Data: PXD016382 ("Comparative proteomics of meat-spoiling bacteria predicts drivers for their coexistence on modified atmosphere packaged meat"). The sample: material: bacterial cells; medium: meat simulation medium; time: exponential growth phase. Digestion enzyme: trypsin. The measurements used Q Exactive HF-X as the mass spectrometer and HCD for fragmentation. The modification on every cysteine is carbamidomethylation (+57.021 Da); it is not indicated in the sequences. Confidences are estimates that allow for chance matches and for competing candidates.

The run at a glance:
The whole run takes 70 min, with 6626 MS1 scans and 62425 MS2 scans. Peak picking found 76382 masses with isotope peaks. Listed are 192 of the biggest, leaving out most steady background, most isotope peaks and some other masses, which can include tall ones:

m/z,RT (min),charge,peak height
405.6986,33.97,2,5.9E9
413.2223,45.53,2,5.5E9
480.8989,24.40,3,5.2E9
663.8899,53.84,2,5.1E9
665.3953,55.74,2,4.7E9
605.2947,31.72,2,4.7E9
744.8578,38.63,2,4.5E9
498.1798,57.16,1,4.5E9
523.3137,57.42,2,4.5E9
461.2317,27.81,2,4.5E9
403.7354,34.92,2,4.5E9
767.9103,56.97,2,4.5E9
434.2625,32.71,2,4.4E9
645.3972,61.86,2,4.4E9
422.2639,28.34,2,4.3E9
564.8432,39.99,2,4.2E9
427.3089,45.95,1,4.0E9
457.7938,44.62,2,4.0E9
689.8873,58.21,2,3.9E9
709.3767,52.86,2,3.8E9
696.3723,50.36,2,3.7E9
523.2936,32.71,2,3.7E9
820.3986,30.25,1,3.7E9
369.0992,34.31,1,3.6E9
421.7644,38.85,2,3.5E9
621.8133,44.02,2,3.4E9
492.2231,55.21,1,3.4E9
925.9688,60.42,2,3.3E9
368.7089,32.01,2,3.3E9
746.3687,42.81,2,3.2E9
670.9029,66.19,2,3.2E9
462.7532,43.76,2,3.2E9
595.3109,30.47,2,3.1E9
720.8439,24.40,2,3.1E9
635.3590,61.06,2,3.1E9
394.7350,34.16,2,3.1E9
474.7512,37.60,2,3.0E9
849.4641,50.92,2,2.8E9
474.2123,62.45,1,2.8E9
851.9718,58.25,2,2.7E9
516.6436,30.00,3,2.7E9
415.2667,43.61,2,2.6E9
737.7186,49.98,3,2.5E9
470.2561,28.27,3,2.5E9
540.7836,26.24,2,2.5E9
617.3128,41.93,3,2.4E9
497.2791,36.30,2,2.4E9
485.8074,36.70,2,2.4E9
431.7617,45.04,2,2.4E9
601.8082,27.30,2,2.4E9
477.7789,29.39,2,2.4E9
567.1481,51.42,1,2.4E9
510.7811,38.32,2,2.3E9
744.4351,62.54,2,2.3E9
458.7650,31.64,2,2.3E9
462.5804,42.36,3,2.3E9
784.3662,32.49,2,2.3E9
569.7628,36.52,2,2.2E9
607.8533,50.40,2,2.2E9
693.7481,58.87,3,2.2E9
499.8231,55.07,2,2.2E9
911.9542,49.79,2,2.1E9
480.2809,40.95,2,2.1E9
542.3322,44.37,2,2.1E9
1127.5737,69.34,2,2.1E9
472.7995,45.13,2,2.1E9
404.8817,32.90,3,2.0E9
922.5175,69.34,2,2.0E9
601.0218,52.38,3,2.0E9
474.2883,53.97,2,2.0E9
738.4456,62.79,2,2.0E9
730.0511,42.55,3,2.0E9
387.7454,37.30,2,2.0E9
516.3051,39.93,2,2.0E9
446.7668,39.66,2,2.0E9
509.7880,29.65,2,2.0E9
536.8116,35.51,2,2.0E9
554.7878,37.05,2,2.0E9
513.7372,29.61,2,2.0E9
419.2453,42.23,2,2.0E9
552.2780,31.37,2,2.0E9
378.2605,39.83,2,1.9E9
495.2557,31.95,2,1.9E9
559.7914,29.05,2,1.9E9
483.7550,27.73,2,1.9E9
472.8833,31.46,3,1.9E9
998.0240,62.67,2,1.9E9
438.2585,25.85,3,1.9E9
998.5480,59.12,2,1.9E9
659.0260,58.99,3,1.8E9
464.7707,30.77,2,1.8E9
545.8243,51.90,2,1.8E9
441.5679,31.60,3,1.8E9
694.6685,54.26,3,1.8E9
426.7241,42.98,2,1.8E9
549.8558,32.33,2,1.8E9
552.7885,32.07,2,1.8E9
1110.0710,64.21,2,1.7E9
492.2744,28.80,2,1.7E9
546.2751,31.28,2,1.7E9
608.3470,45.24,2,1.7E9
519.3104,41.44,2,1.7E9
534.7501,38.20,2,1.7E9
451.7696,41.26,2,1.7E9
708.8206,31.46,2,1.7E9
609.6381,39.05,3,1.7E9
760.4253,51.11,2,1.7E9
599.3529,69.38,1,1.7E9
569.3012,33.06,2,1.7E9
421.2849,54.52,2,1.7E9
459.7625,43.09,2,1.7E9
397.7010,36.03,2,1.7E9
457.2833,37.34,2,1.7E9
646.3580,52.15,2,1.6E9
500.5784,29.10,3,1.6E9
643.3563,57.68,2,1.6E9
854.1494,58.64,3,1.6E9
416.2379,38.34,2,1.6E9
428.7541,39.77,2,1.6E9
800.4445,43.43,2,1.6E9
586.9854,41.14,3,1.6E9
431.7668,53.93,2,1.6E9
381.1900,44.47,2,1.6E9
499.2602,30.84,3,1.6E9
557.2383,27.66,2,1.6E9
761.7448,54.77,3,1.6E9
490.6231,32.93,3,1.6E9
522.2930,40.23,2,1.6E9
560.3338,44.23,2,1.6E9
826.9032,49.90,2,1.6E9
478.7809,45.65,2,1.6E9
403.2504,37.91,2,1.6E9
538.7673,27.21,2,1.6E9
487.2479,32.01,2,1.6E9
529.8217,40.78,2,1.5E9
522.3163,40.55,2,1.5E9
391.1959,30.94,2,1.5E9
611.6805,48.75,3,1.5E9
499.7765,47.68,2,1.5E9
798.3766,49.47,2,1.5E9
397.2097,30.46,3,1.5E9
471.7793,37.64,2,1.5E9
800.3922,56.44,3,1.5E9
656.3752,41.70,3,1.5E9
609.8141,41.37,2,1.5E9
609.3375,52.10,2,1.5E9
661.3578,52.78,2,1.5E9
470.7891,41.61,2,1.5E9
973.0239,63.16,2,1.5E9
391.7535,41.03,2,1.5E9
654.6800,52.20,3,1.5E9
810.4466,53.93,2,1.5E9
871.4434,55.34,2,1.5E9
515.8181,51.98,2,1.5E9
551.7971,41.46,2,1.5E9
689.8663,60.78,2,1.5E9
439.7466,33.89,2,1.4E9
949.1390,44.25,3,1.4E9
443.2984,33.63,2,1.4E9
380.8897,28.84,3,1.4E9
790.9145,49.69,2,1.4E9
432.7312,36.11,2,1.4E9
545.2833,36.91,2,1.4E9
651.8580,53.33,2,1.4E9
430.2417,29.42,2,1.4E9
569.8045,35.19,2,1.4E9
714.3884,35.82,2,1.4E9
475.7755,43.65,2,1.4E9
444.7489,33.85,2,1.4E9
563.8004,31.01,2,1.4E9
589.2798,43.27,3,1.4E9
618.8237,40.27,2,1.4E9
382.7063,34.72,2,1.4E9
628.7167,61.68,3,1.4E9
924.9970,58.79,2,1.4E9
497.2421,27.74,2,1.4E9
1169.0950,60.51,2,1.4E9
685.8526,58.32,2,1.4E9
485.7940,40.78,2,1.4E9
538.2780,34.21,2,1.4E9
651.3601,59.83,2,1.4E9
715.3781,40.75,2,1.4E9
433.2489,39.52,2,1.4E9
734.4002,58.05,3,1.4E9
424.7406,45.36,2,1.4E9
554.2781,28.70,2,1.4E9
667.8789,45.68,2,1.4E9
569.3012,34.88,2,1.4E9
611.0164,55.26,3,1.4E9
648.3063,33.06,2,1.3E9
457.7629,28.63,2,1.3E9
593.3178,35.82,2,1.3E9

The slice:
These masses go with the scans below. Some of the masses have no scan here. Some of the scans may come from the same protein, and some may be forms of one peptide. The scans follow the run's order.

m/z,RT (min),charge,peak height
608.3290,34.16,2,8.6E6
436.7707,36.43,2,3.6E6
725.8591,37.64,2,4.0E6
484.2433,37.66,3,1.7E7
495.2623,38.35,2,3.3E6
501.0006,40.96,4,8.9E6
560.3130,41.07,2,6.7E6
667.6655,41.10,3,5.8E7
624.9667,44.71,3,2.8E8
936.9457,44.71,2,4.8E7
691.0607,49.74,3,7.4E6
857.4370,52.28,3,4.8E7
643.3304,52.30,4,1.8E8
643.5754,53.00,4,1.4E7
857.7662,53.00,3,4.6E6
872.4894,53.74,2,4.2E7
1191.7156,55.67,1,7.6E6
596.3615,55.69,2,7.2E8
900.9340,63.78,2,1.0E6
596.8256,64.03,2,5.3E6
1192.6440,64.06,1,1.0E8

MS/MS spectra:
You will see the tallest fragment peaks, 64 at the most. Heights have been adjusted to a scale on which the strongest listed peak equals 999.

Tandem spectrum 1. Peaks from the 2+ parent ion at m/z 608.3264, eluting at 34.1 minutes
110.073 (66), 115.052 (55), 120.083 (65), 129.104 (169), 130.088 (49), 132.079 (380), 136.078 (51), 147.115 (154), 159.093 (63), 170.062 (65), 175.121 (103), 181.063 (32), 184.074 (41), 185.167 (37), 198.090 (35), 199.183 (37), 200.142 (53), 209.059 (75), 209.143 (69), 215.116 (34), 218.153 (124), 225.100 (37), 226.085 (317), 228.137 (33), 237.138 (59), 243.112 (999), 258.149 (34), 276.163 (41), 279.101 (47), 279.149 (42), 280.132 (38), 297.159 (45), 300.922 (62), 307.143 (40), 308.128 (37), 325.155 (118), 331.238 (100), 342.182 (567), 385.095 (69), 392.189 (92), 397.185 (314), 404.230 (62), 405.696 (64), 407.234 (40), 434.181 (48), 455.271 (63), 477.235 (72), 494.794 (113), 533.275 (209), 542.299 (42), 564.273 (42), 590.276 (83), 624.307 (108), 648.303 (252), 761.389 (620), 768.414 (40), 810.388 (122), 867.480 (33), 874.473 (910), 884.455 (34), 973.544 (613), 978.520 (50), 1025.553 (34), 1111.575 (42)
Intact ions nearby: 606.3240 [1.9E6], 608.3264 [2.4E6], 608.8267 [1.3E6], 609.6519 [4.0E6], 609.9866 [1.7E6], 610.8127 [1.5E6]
Best candidate: NQVIIDEQTR
Certainty: near certain, 99%
Peak assignments:
175.121,y1
200.142,int. QV-28
215.116,a2
225.100,b2-18
226.085,b2-17
228.137,int. QV
243.112,b2
325.155,b3-17
342.182,b3
404.230,y3
455.271,b4
533.275,y4
542.299,y9-18^2
648.303,y5
761.389,y6
874.473,y7
973.544,y8

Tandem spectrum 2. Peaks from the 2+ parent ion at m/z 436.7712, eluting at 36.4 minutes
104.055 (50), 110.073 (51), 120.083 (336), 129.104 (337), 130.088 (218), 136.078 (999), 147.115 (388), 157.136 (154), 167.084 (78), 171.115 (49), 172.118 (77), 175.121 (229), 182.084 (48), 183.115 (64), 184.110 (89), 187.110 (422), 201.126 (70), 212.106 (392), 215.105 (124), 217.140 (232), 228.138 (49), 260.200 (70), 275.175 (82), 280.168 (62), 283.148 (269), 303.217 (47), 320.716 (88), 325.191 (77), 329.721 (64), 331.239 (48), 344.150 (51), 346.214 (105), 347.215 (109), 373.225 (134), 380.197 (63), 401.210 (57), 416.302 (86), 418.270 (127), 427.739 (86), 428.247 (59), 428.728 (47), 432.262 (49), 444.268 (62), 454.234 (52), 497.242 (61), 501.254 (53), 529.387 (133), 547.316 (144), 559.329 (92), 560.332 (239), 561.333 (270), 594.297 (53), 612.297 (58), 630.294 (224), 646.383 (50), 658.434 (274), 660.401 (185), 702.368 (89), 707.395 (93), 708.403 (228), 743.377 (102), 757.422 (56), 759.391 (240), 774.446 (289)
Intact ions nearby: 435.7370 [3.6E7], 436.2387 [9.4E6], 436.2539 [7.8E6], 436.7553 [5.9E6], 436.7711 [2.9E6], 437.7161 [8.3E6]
Best candidate: DVELLKR
Certainty: very likely, 95%
Peak assignments:
175.121,y1
187.110,a2
215.105,b2
303.217,y2
320.716,y5-18^2
329.721,y5^2
344.150,b3
416.302,y3
529.387,y4
658.434,y5

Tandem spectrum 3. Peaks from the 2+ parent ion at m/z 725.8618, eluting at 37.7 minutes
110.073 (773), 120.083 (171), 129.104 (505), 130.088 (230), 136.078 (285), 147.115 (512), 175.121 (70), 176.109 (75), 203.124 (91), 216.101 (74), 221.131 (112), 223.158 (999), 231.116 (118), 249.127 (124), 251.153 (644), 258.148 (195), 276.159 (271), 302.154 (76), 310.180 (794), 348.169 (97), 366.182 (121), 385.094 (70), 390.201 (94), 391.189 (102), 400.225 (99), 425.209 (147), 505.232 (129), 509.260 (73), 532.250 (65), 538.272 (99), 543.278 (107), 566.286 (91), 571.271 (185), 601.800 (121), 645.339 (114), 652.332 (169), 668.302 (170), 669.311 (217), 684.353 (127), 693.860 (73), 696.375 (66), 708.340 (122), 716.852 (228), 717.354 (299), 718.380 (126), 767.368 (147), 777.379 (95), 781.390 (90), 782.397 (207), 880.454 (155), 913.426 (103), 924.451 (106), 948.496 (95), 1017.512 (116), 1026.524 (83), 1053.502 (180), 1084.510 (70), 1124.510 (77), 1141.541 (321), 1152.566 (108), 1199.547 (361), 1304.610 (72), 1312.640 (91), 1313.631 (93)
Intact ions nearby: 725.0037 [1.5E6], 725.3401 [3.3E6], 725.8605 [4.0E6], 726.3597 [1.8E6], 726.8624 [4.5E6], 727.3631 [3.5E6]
Best candidate: FTANHIDNIDYK
Certainty: near certain, 99%
Peak assignments:
110.073,Imm-H
120.083,Imm-F
129.104,y1-18
130.088,y1-17
136.078,Imm-Y
147.115,y1
221.131,a2
223.158,int. HI-28
231.116,b2-18
249.127,b2
251.153,int. HI
302.154,b3-18
310.180,y2
366.182,int. HID
391.189,b7-18^2
425.209,y3
509.260,y8^2
543.278,a5
566.286,y9^2
571.271,b5
601.800,y10^2
652.332,y5
684.353,b6
716.852,p-18^2
717.354,p-17^2
767.368,y6
880.454,y7
913.426,b8
1017.512,y8
1026.524,b9
1124.510,b10-17
1141.541,b10
1304.610,b11

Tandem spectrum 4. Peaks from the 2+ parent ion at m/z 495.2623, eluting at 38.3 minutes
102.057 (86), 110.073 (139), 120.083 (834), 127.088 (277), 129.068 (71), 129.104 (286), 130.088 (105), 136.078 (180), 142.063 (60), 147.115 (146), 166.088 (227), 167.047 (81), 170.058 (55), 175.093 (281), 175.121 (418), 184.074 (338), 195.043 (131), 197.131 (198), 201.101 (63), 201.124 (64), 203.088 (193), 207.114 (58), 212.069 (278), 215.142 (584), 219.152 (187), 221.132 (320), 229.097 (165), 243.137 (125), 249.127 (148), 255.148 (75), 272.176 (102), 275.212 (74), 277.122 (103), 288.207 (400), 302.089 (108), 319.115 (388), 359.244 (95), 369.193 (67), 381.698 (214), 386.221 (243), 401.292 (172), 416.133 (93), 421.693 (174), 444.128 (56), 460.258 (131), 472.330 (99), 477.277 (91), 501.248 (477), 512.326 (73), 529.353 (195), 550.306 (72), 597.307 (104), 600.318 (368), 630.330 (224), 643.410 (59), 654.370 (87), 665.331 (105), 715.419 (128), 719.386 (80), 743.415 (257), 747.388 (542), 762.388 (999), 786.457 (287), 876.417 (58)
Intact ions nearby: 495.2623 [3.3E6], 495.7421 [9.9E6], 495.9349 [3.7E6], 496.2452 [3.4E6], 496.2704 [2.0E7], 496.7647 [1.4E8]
Best candidate: EIFVDNPR
Certainty: near certain, 98%
Peak assignments:
102.057,a1
120.083,Imm-F
175.121,y1
215.142,a2
243.137,b2
255.148,y2-17
272.176,y2
369.193,y3-17
386.221,y3
501.248,y4
600.318,y5
747.388,y6
Probably mixed in: AMANEIIAR [z=2] - b2 203.088, y3 359.244, y4 472.330, y6 715.419, y7 786.457

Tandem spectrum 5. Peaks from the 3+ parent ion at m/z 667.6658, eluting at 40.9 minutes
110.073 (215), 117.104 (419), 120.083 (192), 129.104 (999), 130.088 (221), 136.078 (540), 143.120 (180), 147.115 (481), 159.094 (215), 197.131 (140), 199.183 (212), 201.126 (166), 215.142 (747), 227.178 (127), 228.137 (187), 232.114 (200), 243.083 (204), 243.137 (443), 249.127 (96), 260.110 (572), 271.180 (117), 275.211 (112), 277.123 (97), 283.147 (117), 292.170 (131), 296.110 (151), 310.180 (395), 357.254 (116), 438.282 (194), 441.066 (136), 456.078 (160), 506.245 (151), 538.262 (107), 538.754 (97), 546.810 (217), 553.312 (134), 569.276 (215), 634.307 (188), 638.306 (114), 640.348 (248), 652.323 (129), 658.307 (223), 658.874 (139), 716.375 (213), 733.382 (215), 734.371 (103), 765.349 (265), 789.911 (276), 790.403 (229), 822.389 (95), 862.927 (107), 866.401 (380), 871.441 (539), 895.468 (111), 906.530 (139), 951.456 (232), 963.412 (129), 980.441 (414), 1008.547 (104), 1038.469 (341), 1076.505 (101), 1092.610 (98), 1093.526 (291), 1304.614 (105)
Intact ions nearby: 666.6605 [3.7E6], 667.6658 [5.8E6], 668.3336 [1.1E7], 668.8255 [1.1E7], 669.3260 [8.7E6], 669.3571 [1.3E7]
Best candidate: none found

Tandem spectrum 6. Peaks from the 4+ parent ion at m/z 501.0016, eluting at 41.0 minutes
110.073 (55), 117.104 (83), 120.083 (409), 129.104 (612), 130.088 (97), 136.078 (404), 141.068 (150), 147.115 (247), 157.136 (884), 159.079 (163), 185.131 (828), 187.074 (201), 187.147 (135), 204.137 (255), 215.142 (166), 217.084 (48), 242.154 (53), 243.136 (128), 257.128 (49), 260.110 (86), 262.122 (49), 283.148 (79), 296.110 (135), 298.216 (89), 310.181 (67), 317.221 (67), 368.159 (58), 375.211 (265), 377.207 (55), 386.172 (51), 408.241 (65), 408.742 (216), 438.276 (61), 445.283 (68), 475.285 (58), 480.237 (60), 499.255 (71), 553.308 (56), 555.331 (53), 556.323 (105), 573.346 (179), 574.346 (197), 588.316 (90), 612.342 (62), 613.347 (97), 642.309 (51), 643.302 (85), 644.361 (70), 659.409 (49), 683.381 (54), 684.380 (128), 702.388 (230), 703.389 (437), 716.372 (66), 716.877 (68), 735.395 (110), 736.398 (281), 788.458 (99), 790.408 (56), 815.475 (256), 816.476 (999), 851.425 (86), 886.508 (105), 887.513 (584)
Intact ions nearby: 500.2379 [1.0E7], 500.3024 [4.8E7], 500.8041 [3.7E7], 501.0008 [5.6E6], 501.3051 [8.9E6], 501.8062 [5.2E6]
Best candidate: unassigned

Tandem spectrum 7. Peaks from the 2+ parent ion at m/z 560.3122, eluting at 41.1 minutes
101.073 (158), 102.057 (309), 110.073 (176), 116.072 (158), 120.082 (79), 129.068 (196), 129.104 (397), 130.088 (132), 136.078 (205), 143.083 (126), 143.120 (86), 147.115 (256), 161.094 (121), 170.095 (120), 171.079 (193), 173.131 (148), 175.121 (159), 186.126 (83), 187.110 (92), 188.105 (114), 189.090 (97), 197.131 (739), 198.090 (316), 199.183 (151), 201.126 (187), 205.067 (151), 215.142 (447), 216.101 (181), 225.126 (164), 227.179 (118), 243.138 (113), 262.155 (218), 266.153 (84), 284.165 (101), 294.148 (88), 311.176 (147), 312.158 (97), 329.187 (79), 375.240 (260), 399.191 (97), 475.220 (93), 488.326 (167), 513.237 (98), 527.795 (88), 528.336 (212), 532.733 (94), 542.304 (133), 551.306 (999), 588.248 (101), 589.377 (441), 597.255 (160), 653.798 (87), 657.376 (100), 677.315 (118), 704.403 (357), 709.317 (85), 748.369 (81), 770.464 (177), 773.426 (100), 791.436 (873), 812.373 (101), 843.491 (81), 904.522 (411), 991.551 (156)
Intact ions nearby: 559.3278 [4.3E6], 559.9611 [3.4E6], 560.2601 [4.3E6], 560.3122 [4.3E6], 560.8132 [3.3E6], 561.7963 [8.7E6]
Best candidate: QSISDTIISR
Certainty: near certain, 99%
Peak assignments:
101.073,a1
173.131,int. SI-28
175.121,y1
188.105,a2
197.131,int. TI-18
198.090,b2-18
199.183,int. II-28
201.126,int. SI
215.142,int. TI
216.101,b2
227.179,int. II
262.155,y2
311.176,b3-18
312.158,b3-17
329.187,b3
375.240,y3
399.191,b4-17
488.326,y4
513.237,b5-18
551.306,p-18^2
589.377,y5
704.403,y6
773.426,y7-18
791.436,y7
904.522,y8
991.551,y9

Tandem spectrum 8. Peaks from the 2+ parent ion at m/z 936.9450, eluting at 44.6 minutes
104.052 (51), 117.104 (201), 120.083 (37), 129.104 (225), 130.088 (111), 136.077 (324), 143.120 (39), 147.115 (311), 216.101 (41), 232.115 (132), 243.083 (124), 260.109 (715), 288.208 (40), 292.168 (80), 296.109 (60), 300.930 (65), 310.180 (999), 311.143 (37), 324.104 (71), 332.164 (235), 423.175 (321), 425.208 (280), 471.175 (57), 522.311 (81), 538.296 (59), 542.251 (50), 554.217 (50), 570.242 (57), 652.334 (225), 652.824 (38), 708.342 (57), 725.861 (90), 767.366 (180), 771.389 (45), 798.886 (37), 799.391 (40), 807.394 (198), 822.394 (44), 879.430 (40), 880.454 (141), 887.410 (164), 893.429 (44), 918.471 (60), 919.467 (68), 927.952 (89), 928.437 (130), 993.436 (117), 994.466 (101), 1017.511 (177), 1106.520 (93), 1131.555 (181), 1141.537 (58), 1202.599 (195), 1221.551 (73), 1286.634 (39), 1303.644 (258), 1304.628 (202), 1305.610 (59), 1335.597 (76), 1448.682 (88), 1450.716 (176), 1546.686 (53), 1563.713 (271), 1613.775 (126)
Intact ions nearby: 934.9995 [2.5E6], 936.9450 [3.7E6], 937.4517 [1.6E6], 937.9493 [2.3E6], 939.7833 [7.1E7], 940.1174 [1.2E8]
Compared with scan 3, this peptide measures about 422.17 Da heavier. Recurring here: scan 3's y1, y2, y3, y5, y6, y7 and y8. Shifted by that mass: scan 3's b5 to 993.436 (b8 here), b6 to 1106.520 (b9 here), b8 to 1335.597 (b11 here), b9 to 1448.682 (b12 here), b10 to 1563.713 (b13 here).
Best candidate: VCYFTANHIDNIDYK
Certainty: near certain, 99%
Peak assignments:
120.083,Imm-F
129.104,y1-18
130.088,y1-17
136.077,Imm-Y
147.115,y1
232.115,a2
260.109,b2
292.168,y2-18
296.109,int. CY-28
310.180,y2
311.143,int. YF
324.104,int. CY
423.175,b3
425.208,y3
471.175,int. CYF
538.296,y4
542.251,a4
570.242,b4
652.334,y5
725.861,y12^2
767.366,y6
798.886,y13-17^2
799.391,y13-17^2 isotope
807.394,y13^2
880.454,y7
887.410,y14^2
928.437,p-17^2
993.436,b8
1017.511,y8
1106.520,b9
1131.555,y9
1202.599,y10
1221.551,b10
1303.644,y11
1335.597,b11
1448.682,b12
1450.716,y12
1546.686,b13-17
1563.713,b13
1613.775,y13

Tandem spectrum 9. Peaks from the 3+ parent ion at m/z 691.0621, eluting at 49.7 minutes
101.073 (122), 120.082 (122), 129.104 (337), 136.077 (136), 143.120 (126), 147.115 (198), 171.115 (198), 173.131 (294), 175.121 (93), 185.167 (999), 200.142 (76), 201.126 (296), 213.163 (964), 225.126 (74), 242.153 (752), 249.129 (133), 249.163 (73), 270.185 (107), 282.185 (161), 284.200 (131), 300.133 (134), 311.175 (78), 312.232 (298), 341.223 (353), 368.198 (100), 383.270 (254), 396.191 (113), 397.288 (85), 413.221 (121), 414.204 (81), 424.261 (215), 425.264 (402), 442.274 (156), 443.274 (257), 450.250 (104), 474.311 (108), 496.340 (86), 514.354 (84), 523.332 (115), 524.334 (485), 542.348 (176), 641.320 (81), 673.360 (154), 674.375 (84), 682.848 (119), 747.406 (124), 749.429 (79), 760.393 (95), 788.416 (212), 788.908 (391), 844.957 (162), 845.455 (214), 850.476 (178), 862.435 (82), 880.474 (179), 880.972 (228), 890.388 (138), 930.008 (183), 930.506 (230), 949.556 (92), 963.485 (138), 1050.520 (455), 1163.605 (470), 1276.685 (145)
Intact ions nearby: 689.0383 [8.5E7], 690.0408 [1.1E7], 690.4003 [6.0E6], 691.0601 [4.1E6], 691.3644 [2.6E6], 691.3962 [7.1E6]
Best candidate: IVVALGGNAILSTDASDKAQK
Certainty: near certain, 99%
Peak assignments:
101.073,Imm-Q
129.104,y1-18
147.115,y1
185.167,a2
213.163,b2
242.153,int. ALG
270.185,int. VVA
284.200,int. VAL
300.133,int. GGNA
312.232,b3
341.223,int. VALG
383.270,b4
474.311,y4
674.375,y13^2
747.406,y7
788.416,y16^2
844.957,y17^2
845.455,y17^2 isotope
862.435,y8
880.474,y18^2
880.972,y18^2 isotope
930.008,y19^2
930.506,y19^2 isotope
963.485,y9
1050.520,y10
1163.605,y11
1276.685,y12

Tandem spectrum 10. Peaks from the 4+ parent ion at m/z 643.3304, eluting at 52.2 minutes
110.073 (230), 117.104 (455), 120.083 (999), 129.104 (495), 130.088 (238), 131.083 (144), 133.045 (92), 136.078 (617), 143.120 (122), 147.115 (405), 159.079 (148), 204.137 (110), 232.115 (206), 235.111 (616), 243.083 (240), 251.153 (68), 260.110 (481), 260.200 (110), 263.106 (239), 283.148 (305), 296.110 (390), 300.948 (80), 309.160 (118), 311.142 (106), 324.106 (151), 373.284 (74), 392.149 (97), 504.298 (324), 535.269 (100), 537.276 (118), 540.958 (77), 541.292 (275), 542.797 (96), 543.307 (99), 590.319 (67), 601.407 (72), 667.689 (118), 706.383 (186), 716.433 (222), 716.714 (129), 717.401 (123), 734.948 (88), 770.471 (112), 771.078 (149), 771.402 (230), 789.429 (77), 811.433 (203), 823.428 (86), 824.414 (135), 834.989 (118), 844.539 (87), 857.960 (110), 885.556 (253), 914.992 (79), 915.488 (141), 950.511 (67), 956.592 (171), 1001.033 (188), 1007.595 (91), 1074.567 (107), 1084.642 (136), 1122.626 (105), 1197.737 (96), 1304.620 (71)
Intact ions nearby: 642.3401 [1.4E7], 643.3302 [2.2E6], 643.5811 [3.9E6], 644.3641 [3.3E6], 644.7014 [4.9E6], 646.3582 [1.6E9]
Relative to scan 8, this peptide measures about 697.42 Da heavier. The peaks in common include that scan's b2 and y1. Shifted by that mass, divided by the ion's charge: that scan's y2 to 1007.595 (y8 here), y3 to 1122.626 (y9 here), y12^2 to 1074.567 (y18^2 here).
Best candidate: VCYFTANHIDNIDYKDVELLK
Certainty: near certain, 99%
Peak assignments:
110.073,Imm-H
120.083,Imm-F
129.104,y1-18
130.088,y1-17
133.045,Imm-C(cam)
136.078,Imm-Y
147.115,y1
232.115,a2
260.110,b2
260.200,y2
373.284,y3
504.298,y8^2
601.407,y5
667.689,y17^3
716.433,y6
716.714,y18^3
771.078,y19^3
789.429,y13^2
824.414,y20^3
857.960,y14^2
914.992,y15^2
915.488,y15^2 isotope
950.511,y16^2
1001.033,y17^2
1007.595,y8
1074.567,y18^2
1122.626,y9

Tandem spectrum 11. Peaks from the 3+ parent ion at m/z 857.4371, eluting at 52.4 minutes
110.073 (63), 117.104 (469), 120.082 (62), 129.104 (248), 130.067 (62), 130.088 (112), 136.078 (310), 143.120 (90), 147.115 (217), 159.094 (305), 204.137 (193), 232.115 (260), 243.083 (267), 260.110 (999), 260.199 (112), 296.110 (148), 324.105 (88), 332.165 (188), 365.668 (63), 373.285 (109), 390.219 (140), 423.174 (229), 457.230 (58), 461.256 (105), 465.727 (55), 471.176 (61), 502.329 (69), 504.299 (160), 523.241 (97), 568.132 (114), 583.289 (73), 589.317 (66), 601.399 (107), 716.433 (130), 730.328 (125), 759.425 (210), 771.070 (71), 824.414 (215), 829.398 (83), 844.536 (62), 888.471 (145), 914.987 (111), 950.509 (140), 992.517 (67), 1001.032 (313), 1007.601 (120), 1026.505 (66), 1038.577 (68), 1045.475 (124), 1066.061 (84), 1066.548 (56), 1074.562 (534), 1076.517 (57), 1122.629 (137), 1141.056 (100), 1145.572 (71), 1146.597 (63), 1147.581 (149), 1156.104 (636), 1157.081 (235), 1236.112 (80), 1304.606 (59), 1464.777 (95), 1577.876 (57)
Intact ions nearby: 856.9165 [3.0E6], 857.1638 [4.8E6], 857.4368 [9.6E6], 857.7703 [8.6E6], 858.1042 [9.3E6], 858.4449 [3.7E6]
Same neutral mass as scan 10, in a different charge state and at about the same time. Shared peaks include scan 10's y6, y8^2, y15^2, y16^2, y17^2, y18^2, y19^3 and y20^3.
Best candidate: VCYFTANHIDNIDYKDVELLK
Certainty: near certain, 99%
Peak assignments:
110.073,Imm-H
120.082,Imm-F
129.104,y1-18
130.088,y1-17
136.078,Imm-Y
147.115,y1
232.115,a2
260.110,b2
260.199,y2
296.110,int. CY-28
324.105,int. CY
373.285,y3
423.174,b3
471.176,int. CYF
502.329,y4
504.299,y8^2
601.399,y5
716.433,y6
771.070,y19^3
824.414,y20^3
914.987,y15^2
950.509,y16^2
992.517,y17-17^2
1001.032,y17^2
1066.061,y18-17^2
1074.562,y18^2
1147.581,y19-17^2
1156.104,y19^2
1236.112,y20^2
1464.777,y12
1577.876,y13

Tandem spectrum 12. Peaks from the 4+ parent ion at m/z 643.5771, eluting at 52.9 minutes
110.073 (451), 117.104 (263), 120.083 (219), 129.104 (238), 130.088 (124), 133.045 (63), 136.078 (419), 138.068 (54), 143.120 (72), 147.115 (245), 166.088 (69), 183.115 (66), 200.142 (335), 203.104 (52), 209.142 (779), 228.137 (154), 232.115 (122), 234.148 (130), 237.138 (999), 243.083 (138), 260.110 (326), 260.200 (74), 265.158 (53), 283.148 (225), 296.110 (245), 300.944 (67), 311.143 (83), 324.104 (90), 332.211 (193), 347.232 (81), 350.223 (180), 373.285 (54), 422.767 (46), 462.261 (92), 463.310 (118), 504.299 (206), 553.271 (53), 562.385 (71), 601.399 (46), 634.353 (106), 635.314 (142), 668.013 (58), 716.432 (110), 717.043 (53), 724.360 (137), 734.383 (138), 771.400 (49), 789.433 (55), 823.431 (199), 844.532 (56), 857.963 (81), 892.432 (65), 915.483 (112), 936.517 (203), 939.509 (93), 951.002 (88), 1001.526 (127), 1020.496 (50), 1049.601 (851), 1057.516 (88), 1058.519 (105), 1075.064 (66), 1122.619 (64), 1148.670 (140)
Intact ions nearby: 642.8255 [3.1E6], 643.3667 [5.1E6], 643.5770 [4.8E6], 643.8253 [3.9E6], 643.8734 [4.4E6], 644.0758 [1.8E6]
Against scan 10, this peptide measures about 0.99 Da heavier. The peaks in common include that scan's y2, y3, y5, y6, y8^2, y9, y13^2 and y14^2. Moved by the same mass, divided by the ion's charge: scan 10's y15^2 to 915.483, y16^2 to 951.002, y17^2 to 1001.526, y17^3 to 668.013, y18^2 to 1075.064.
Best candidate: VCYFTAN(+0.98)HIDNIDYKDVELLK
Certainty: very likely, 95%
Peak assignments:
110.073,Imm-H
120.083,Imm-F
129.104,y1-18
130.088,y1-17
133.045,Imm-C(cam)
136.078,Imm-Y
147.115,y1
232.115,a2
260.110,b2
260.200,y2
373.285,y3
422.767,y7^2
504.299,y8^2
601.399,y5
668.013,y17^3
716.432,y6
717.043,y18^3
771.400,y19^3
789.433,y13^2
844.532,y7
857.963,y14^2
915.483,y15^2
951.002,y16^2
1001.526,y17^2
1075.064,y18^2
1122.619,y9

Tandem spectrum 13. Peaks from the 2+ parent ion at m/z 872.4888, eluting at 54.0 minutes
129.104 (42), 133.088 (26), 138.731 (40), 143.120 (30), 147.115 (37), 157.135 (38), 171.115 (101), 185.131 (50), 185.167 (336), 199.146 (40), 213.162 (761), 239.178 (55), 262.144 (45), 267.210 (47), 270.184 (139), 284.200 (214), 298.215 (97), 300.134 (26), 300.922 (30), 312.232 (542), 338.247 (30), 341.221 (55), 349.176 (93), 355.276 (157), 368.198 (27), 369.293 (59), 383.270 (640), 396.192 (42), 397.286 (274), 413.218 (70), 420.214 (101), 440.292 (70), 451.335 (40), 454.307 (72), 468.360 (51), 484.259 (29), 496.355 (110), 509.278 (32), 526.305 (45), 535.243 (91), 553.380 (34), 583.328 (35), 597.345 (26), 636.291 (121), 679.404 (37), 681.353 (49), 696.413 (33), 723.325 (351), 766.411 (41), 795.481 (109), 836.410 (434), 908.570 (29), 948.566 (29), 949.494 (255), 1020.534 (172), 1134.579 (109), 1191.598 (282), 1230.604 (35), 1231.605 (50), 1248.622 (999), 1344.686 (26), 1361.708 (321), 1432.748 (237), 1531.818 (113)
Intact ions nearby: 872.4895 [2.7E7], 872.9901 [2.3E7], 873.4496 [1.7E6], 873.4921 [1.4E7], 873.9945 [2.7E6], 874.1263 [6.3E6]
Relative to scan 9, this peptide measures about 327.20 Da lighter. Recurring here: that scan's b2, b3, b4 and y1. Shifted by that mass: that scan's y7 to 420.214 (y4 here), y8 to 535.243 (y5 here), y9 to 636.291 (y6 here), y10 to 723.325 (y7 here), y11 to 836.410 (y8 here).
Best candidate: IVVALGGNAILSTDASDK
Certainty: near certain, 99%
Peak assignments:
129.104,y1-18
143.120,int. VA-28
147.115,y1
157.135,int. AL-28
171.115,int. VA
185.131,int. AL
185.167,a2
199.146,int. VV
213.162,b2
262.144,y2
270.184,int. VVA
284.200,int. VAL
298.215,int. AIL
300.134,int. GGNA
312.232,b3
341.221,int. VALG
349.176,y3
355.276,a4
383.270,b4
420.214,y4
468.360,a5
496.355,b5
535.243,y5
553.380,b6
636.291,y6
681.353,y14^2
723.325,y7
766.411,y16^2
795.481,b9
836.410,y8
908.570,b10
949.494,y9
1020.534,y10
1134.579,y11
1191.598,y12
1230.604,y13-18
1231.605,y13-17
1248.622,y13
1344.686,y14-17
1361.708,y14
1432.748,y15
1531.818,y16

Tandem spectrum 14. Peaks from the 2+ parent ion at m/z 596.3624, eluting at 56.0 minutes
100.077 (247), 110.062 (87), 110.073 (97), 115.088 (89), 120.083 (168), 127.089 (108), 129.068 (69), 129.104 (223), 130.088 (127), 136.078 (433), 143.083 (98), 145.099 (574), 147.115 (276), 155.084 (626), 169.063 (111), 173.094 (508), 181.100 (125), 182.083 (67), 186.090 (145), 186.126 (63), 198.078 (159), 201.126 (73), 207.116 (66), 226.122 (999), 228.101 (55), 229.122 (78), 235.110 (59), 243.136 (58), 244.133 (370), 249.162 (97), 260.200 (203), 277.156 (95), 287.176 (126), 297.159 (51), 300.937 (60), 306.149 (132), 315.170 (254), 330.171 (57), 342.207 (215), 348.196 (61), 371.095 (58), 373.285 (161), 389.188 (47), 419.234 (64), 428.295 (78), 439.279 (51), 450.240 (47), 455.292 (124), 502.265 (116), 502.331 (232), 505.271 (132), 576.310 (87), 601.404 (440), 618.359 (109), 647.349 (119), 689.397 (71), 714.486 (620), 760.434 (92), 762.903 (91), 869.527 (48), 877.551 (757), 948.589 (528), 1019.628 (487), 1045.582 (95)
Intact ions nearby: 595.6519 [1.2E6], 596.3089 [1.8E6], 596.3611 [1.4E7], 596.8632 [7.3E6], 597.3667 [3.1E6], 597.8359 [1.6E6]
Best candidate: ATAAYLVEIIK
Certainty: near certain, 99%
Peak assignments:
115.088,int. AA-28
129.104,y1-18
130.088,y1-17
136.078,Imm-Y
143.083,int. AA
145.099,a2
147.115,y1
155.084,b2-18
173.094,b2
201.126,int. VE-28
207.116,int. AY-28
226.122,b3-18
229.122,int. VE
235.110,int. AY
243.136,int. EI
244.133,b3
249.162,int. YL-28
260.200,y2
277.156,int. YL
287.176,a4
297.159,b4-18
306.149,int. AAY
315.170,b4
342.207,int. LVE
348.196,int. AYL
373.285,y3
419.234,int. AAYL
439.279,y7^2
455.292,int. LVEI
502.331,y4
505.271,int. YLVE
601.404,y5
714.486,y6
877.551,y7
948.589,y8
1019.628,y9

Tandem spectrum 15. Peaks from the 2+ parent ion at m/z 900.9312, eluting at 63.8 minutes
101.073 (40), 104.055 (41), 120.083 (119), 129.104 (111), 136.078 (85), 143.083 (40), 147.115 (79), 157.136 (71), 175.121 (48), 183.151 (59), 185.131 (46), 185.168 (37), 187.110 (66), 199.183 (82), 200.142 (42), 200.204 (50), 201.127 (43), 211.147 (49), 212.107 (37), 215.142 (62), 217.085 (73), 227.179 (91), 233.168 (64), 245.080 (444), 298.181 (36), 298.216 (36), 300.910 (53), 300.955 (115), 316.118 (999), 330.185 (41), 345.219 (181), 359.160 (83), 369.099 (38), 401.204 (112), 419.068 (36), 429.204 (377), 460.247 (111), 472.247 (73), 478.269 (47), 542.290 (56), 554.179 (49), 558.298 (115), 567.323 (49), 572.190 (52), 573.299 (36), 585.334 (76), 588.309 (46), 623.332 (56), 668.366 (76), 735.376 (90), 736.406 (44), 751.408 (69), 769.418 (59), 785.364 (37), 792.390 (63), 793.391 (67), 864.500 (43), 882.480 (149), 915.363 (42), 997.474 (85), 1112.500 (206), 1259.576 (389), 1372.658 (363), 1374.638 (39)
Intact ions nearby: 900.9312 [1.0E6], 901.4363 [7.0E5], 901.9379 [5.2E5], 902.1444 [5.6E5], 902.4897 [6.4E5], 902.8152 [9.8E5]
Best candidate: DEAILFDDFFQDPTK
Certainty: near certain, 99%
Peak assignments:
101.073,Imm-Q
120.083,Imm-F
129.104,y1-18
147.115,y1
157.136,int. AI-28
185.131,int. AI
199.183,int. IL-28
217.085,a2
227.179,int. IL
245.080,b2
298.216,int. AIL
316.118,b3
345.219,y3
429.204,b4
460.247,y4
542.290,b5
588.309,y5
735.376,y6
997.474,y8
1112.500,y9
1259.576,y10
1372.658,y11

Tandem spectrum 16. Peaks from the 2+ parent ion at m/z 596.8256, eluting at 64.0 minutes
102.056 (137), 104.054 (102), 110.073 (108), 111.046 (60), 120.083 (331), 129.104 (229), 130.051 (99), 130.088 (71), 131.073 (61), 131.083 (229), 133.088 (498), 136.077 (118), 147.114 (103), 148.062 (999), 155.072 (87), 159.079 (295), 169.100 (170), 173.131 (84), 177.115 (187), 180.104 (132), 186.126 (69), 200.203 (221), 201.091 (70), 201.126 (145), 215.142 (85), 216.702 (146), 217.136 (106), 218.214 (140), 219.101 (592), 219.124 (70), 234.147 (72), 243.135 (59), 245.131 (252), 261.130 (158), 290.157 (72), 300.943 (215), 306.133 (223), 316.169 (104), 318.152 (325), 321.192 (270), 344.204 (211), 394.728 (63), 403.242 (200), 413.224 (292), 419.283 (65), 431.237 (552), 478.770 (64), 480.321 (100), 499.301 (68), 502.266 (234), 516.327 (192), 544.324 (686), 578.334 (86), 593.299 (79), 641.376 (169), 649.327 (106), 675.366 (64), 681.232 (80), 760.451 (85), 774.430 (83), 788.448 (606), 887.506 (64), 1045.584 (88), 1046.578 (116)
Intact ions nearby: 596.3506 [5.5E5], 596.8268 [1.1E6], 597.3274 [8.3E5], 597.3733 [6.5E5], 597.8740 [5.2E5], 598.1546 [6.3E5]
Best candidate: IM(+15.99)GLLPFVSAE
Certainty: near certain, 99%
Peak assignments:
102.056,Imm-E
104.054,Imm-M
120.083,Imm-F
130.051,y1-18
131.083,int. SA-28
148.062,y1
159.079,int. SA
201.091,y2-18
217.136,int. PF-28
219.101,y2
245.131,int. PF
261.130,b2
290.157,a3
306.133,y3
318.152,b3
344.204,int. PFV
403.242,a4
413.224,b4-18
431.237,b4
480.321,b5-64
516.327,a5
544.324,b5
641.376,b6
649.327,y6
760.451,a7
788.448,b7
1045.584,b10

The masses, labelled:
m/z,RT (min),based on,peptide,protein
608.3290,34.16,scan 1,NQVIIDEQTR,Nitroreductase family protein (A0AAW9K105)
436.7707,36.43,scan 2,DVELLKR,rpsR
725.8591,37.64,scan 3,FTANHIDNIDYK,rpsR
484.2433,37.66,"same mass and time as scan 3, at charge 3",FTANHIDNIDYK,rpsR
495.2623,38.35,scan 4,EIFVDNPR,Nitroreductase family protein (A0AAW9K105)
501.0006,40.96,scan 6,unlabelled,-
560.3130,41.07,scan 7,QSISDTIISR,Nitroreductase family protein (A0AAW9K105)
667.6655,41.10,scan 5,unlabelled,-
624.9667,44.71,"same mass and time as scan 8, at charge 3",VCYFTANHIDNIDYK,rpsR
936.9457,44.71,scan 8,VCYFTANHIDNIDYK,rpsR
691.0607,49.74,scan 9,IVVALGGNAILSTDASDKAQK,arcC
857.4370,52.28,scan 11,VCYFTANHIDNIDYKDVELLK,rpsR
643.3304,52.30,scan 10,VCYFTANHIDNIDYKDVELLK,rpsR
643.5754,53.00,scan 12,VCYFTAN(+0.98)HIDNIDYKDVELLK,rpsR
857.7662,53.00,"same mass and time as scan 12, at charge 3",VCYFTAN(+0.98)HIDNIDYKDVELLK,rpsR
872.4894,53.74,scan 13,IVVALGGNAILSTDASDK,arcC
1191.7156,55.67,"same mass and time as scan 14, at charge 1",ATAAYLVEIIK,arcC
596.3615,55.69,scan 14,ATAAYLVEIIK,arcC
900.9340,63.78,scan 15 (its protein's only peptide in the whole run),DEAILFDDFFQDPTK,scpA (rests on one peptide)
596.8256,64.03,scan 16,IM(+15.99)GLLPFVSAE,rpsR
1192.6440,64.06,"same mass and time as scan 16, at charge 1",IM(+15.99)GLLPFVSAE,rpsR

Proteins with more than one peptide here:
- Scans 1, 4 and 7: 3 peptides of Nitroreductase family protein (RAK27_12900, A0AAW9K105). These scans cover residues 3-12, 72-81 and 104-111 of its 194 residues.
- Scans 2, 3, 8, 10, 11, 12 and 16: 5 peptides of Small ribosomal subunit protein bS18 (rpsR, A0AAW9K6A3). These scans cover residues 14-35 and 68-78 of its 78 residues.
- Scans 9, 13 and 14: 3 peptides of Carbamate kinase (arcC, A0AAW9JQ06). These scans cover residues 6-26 and 31-41 of its 314 residues.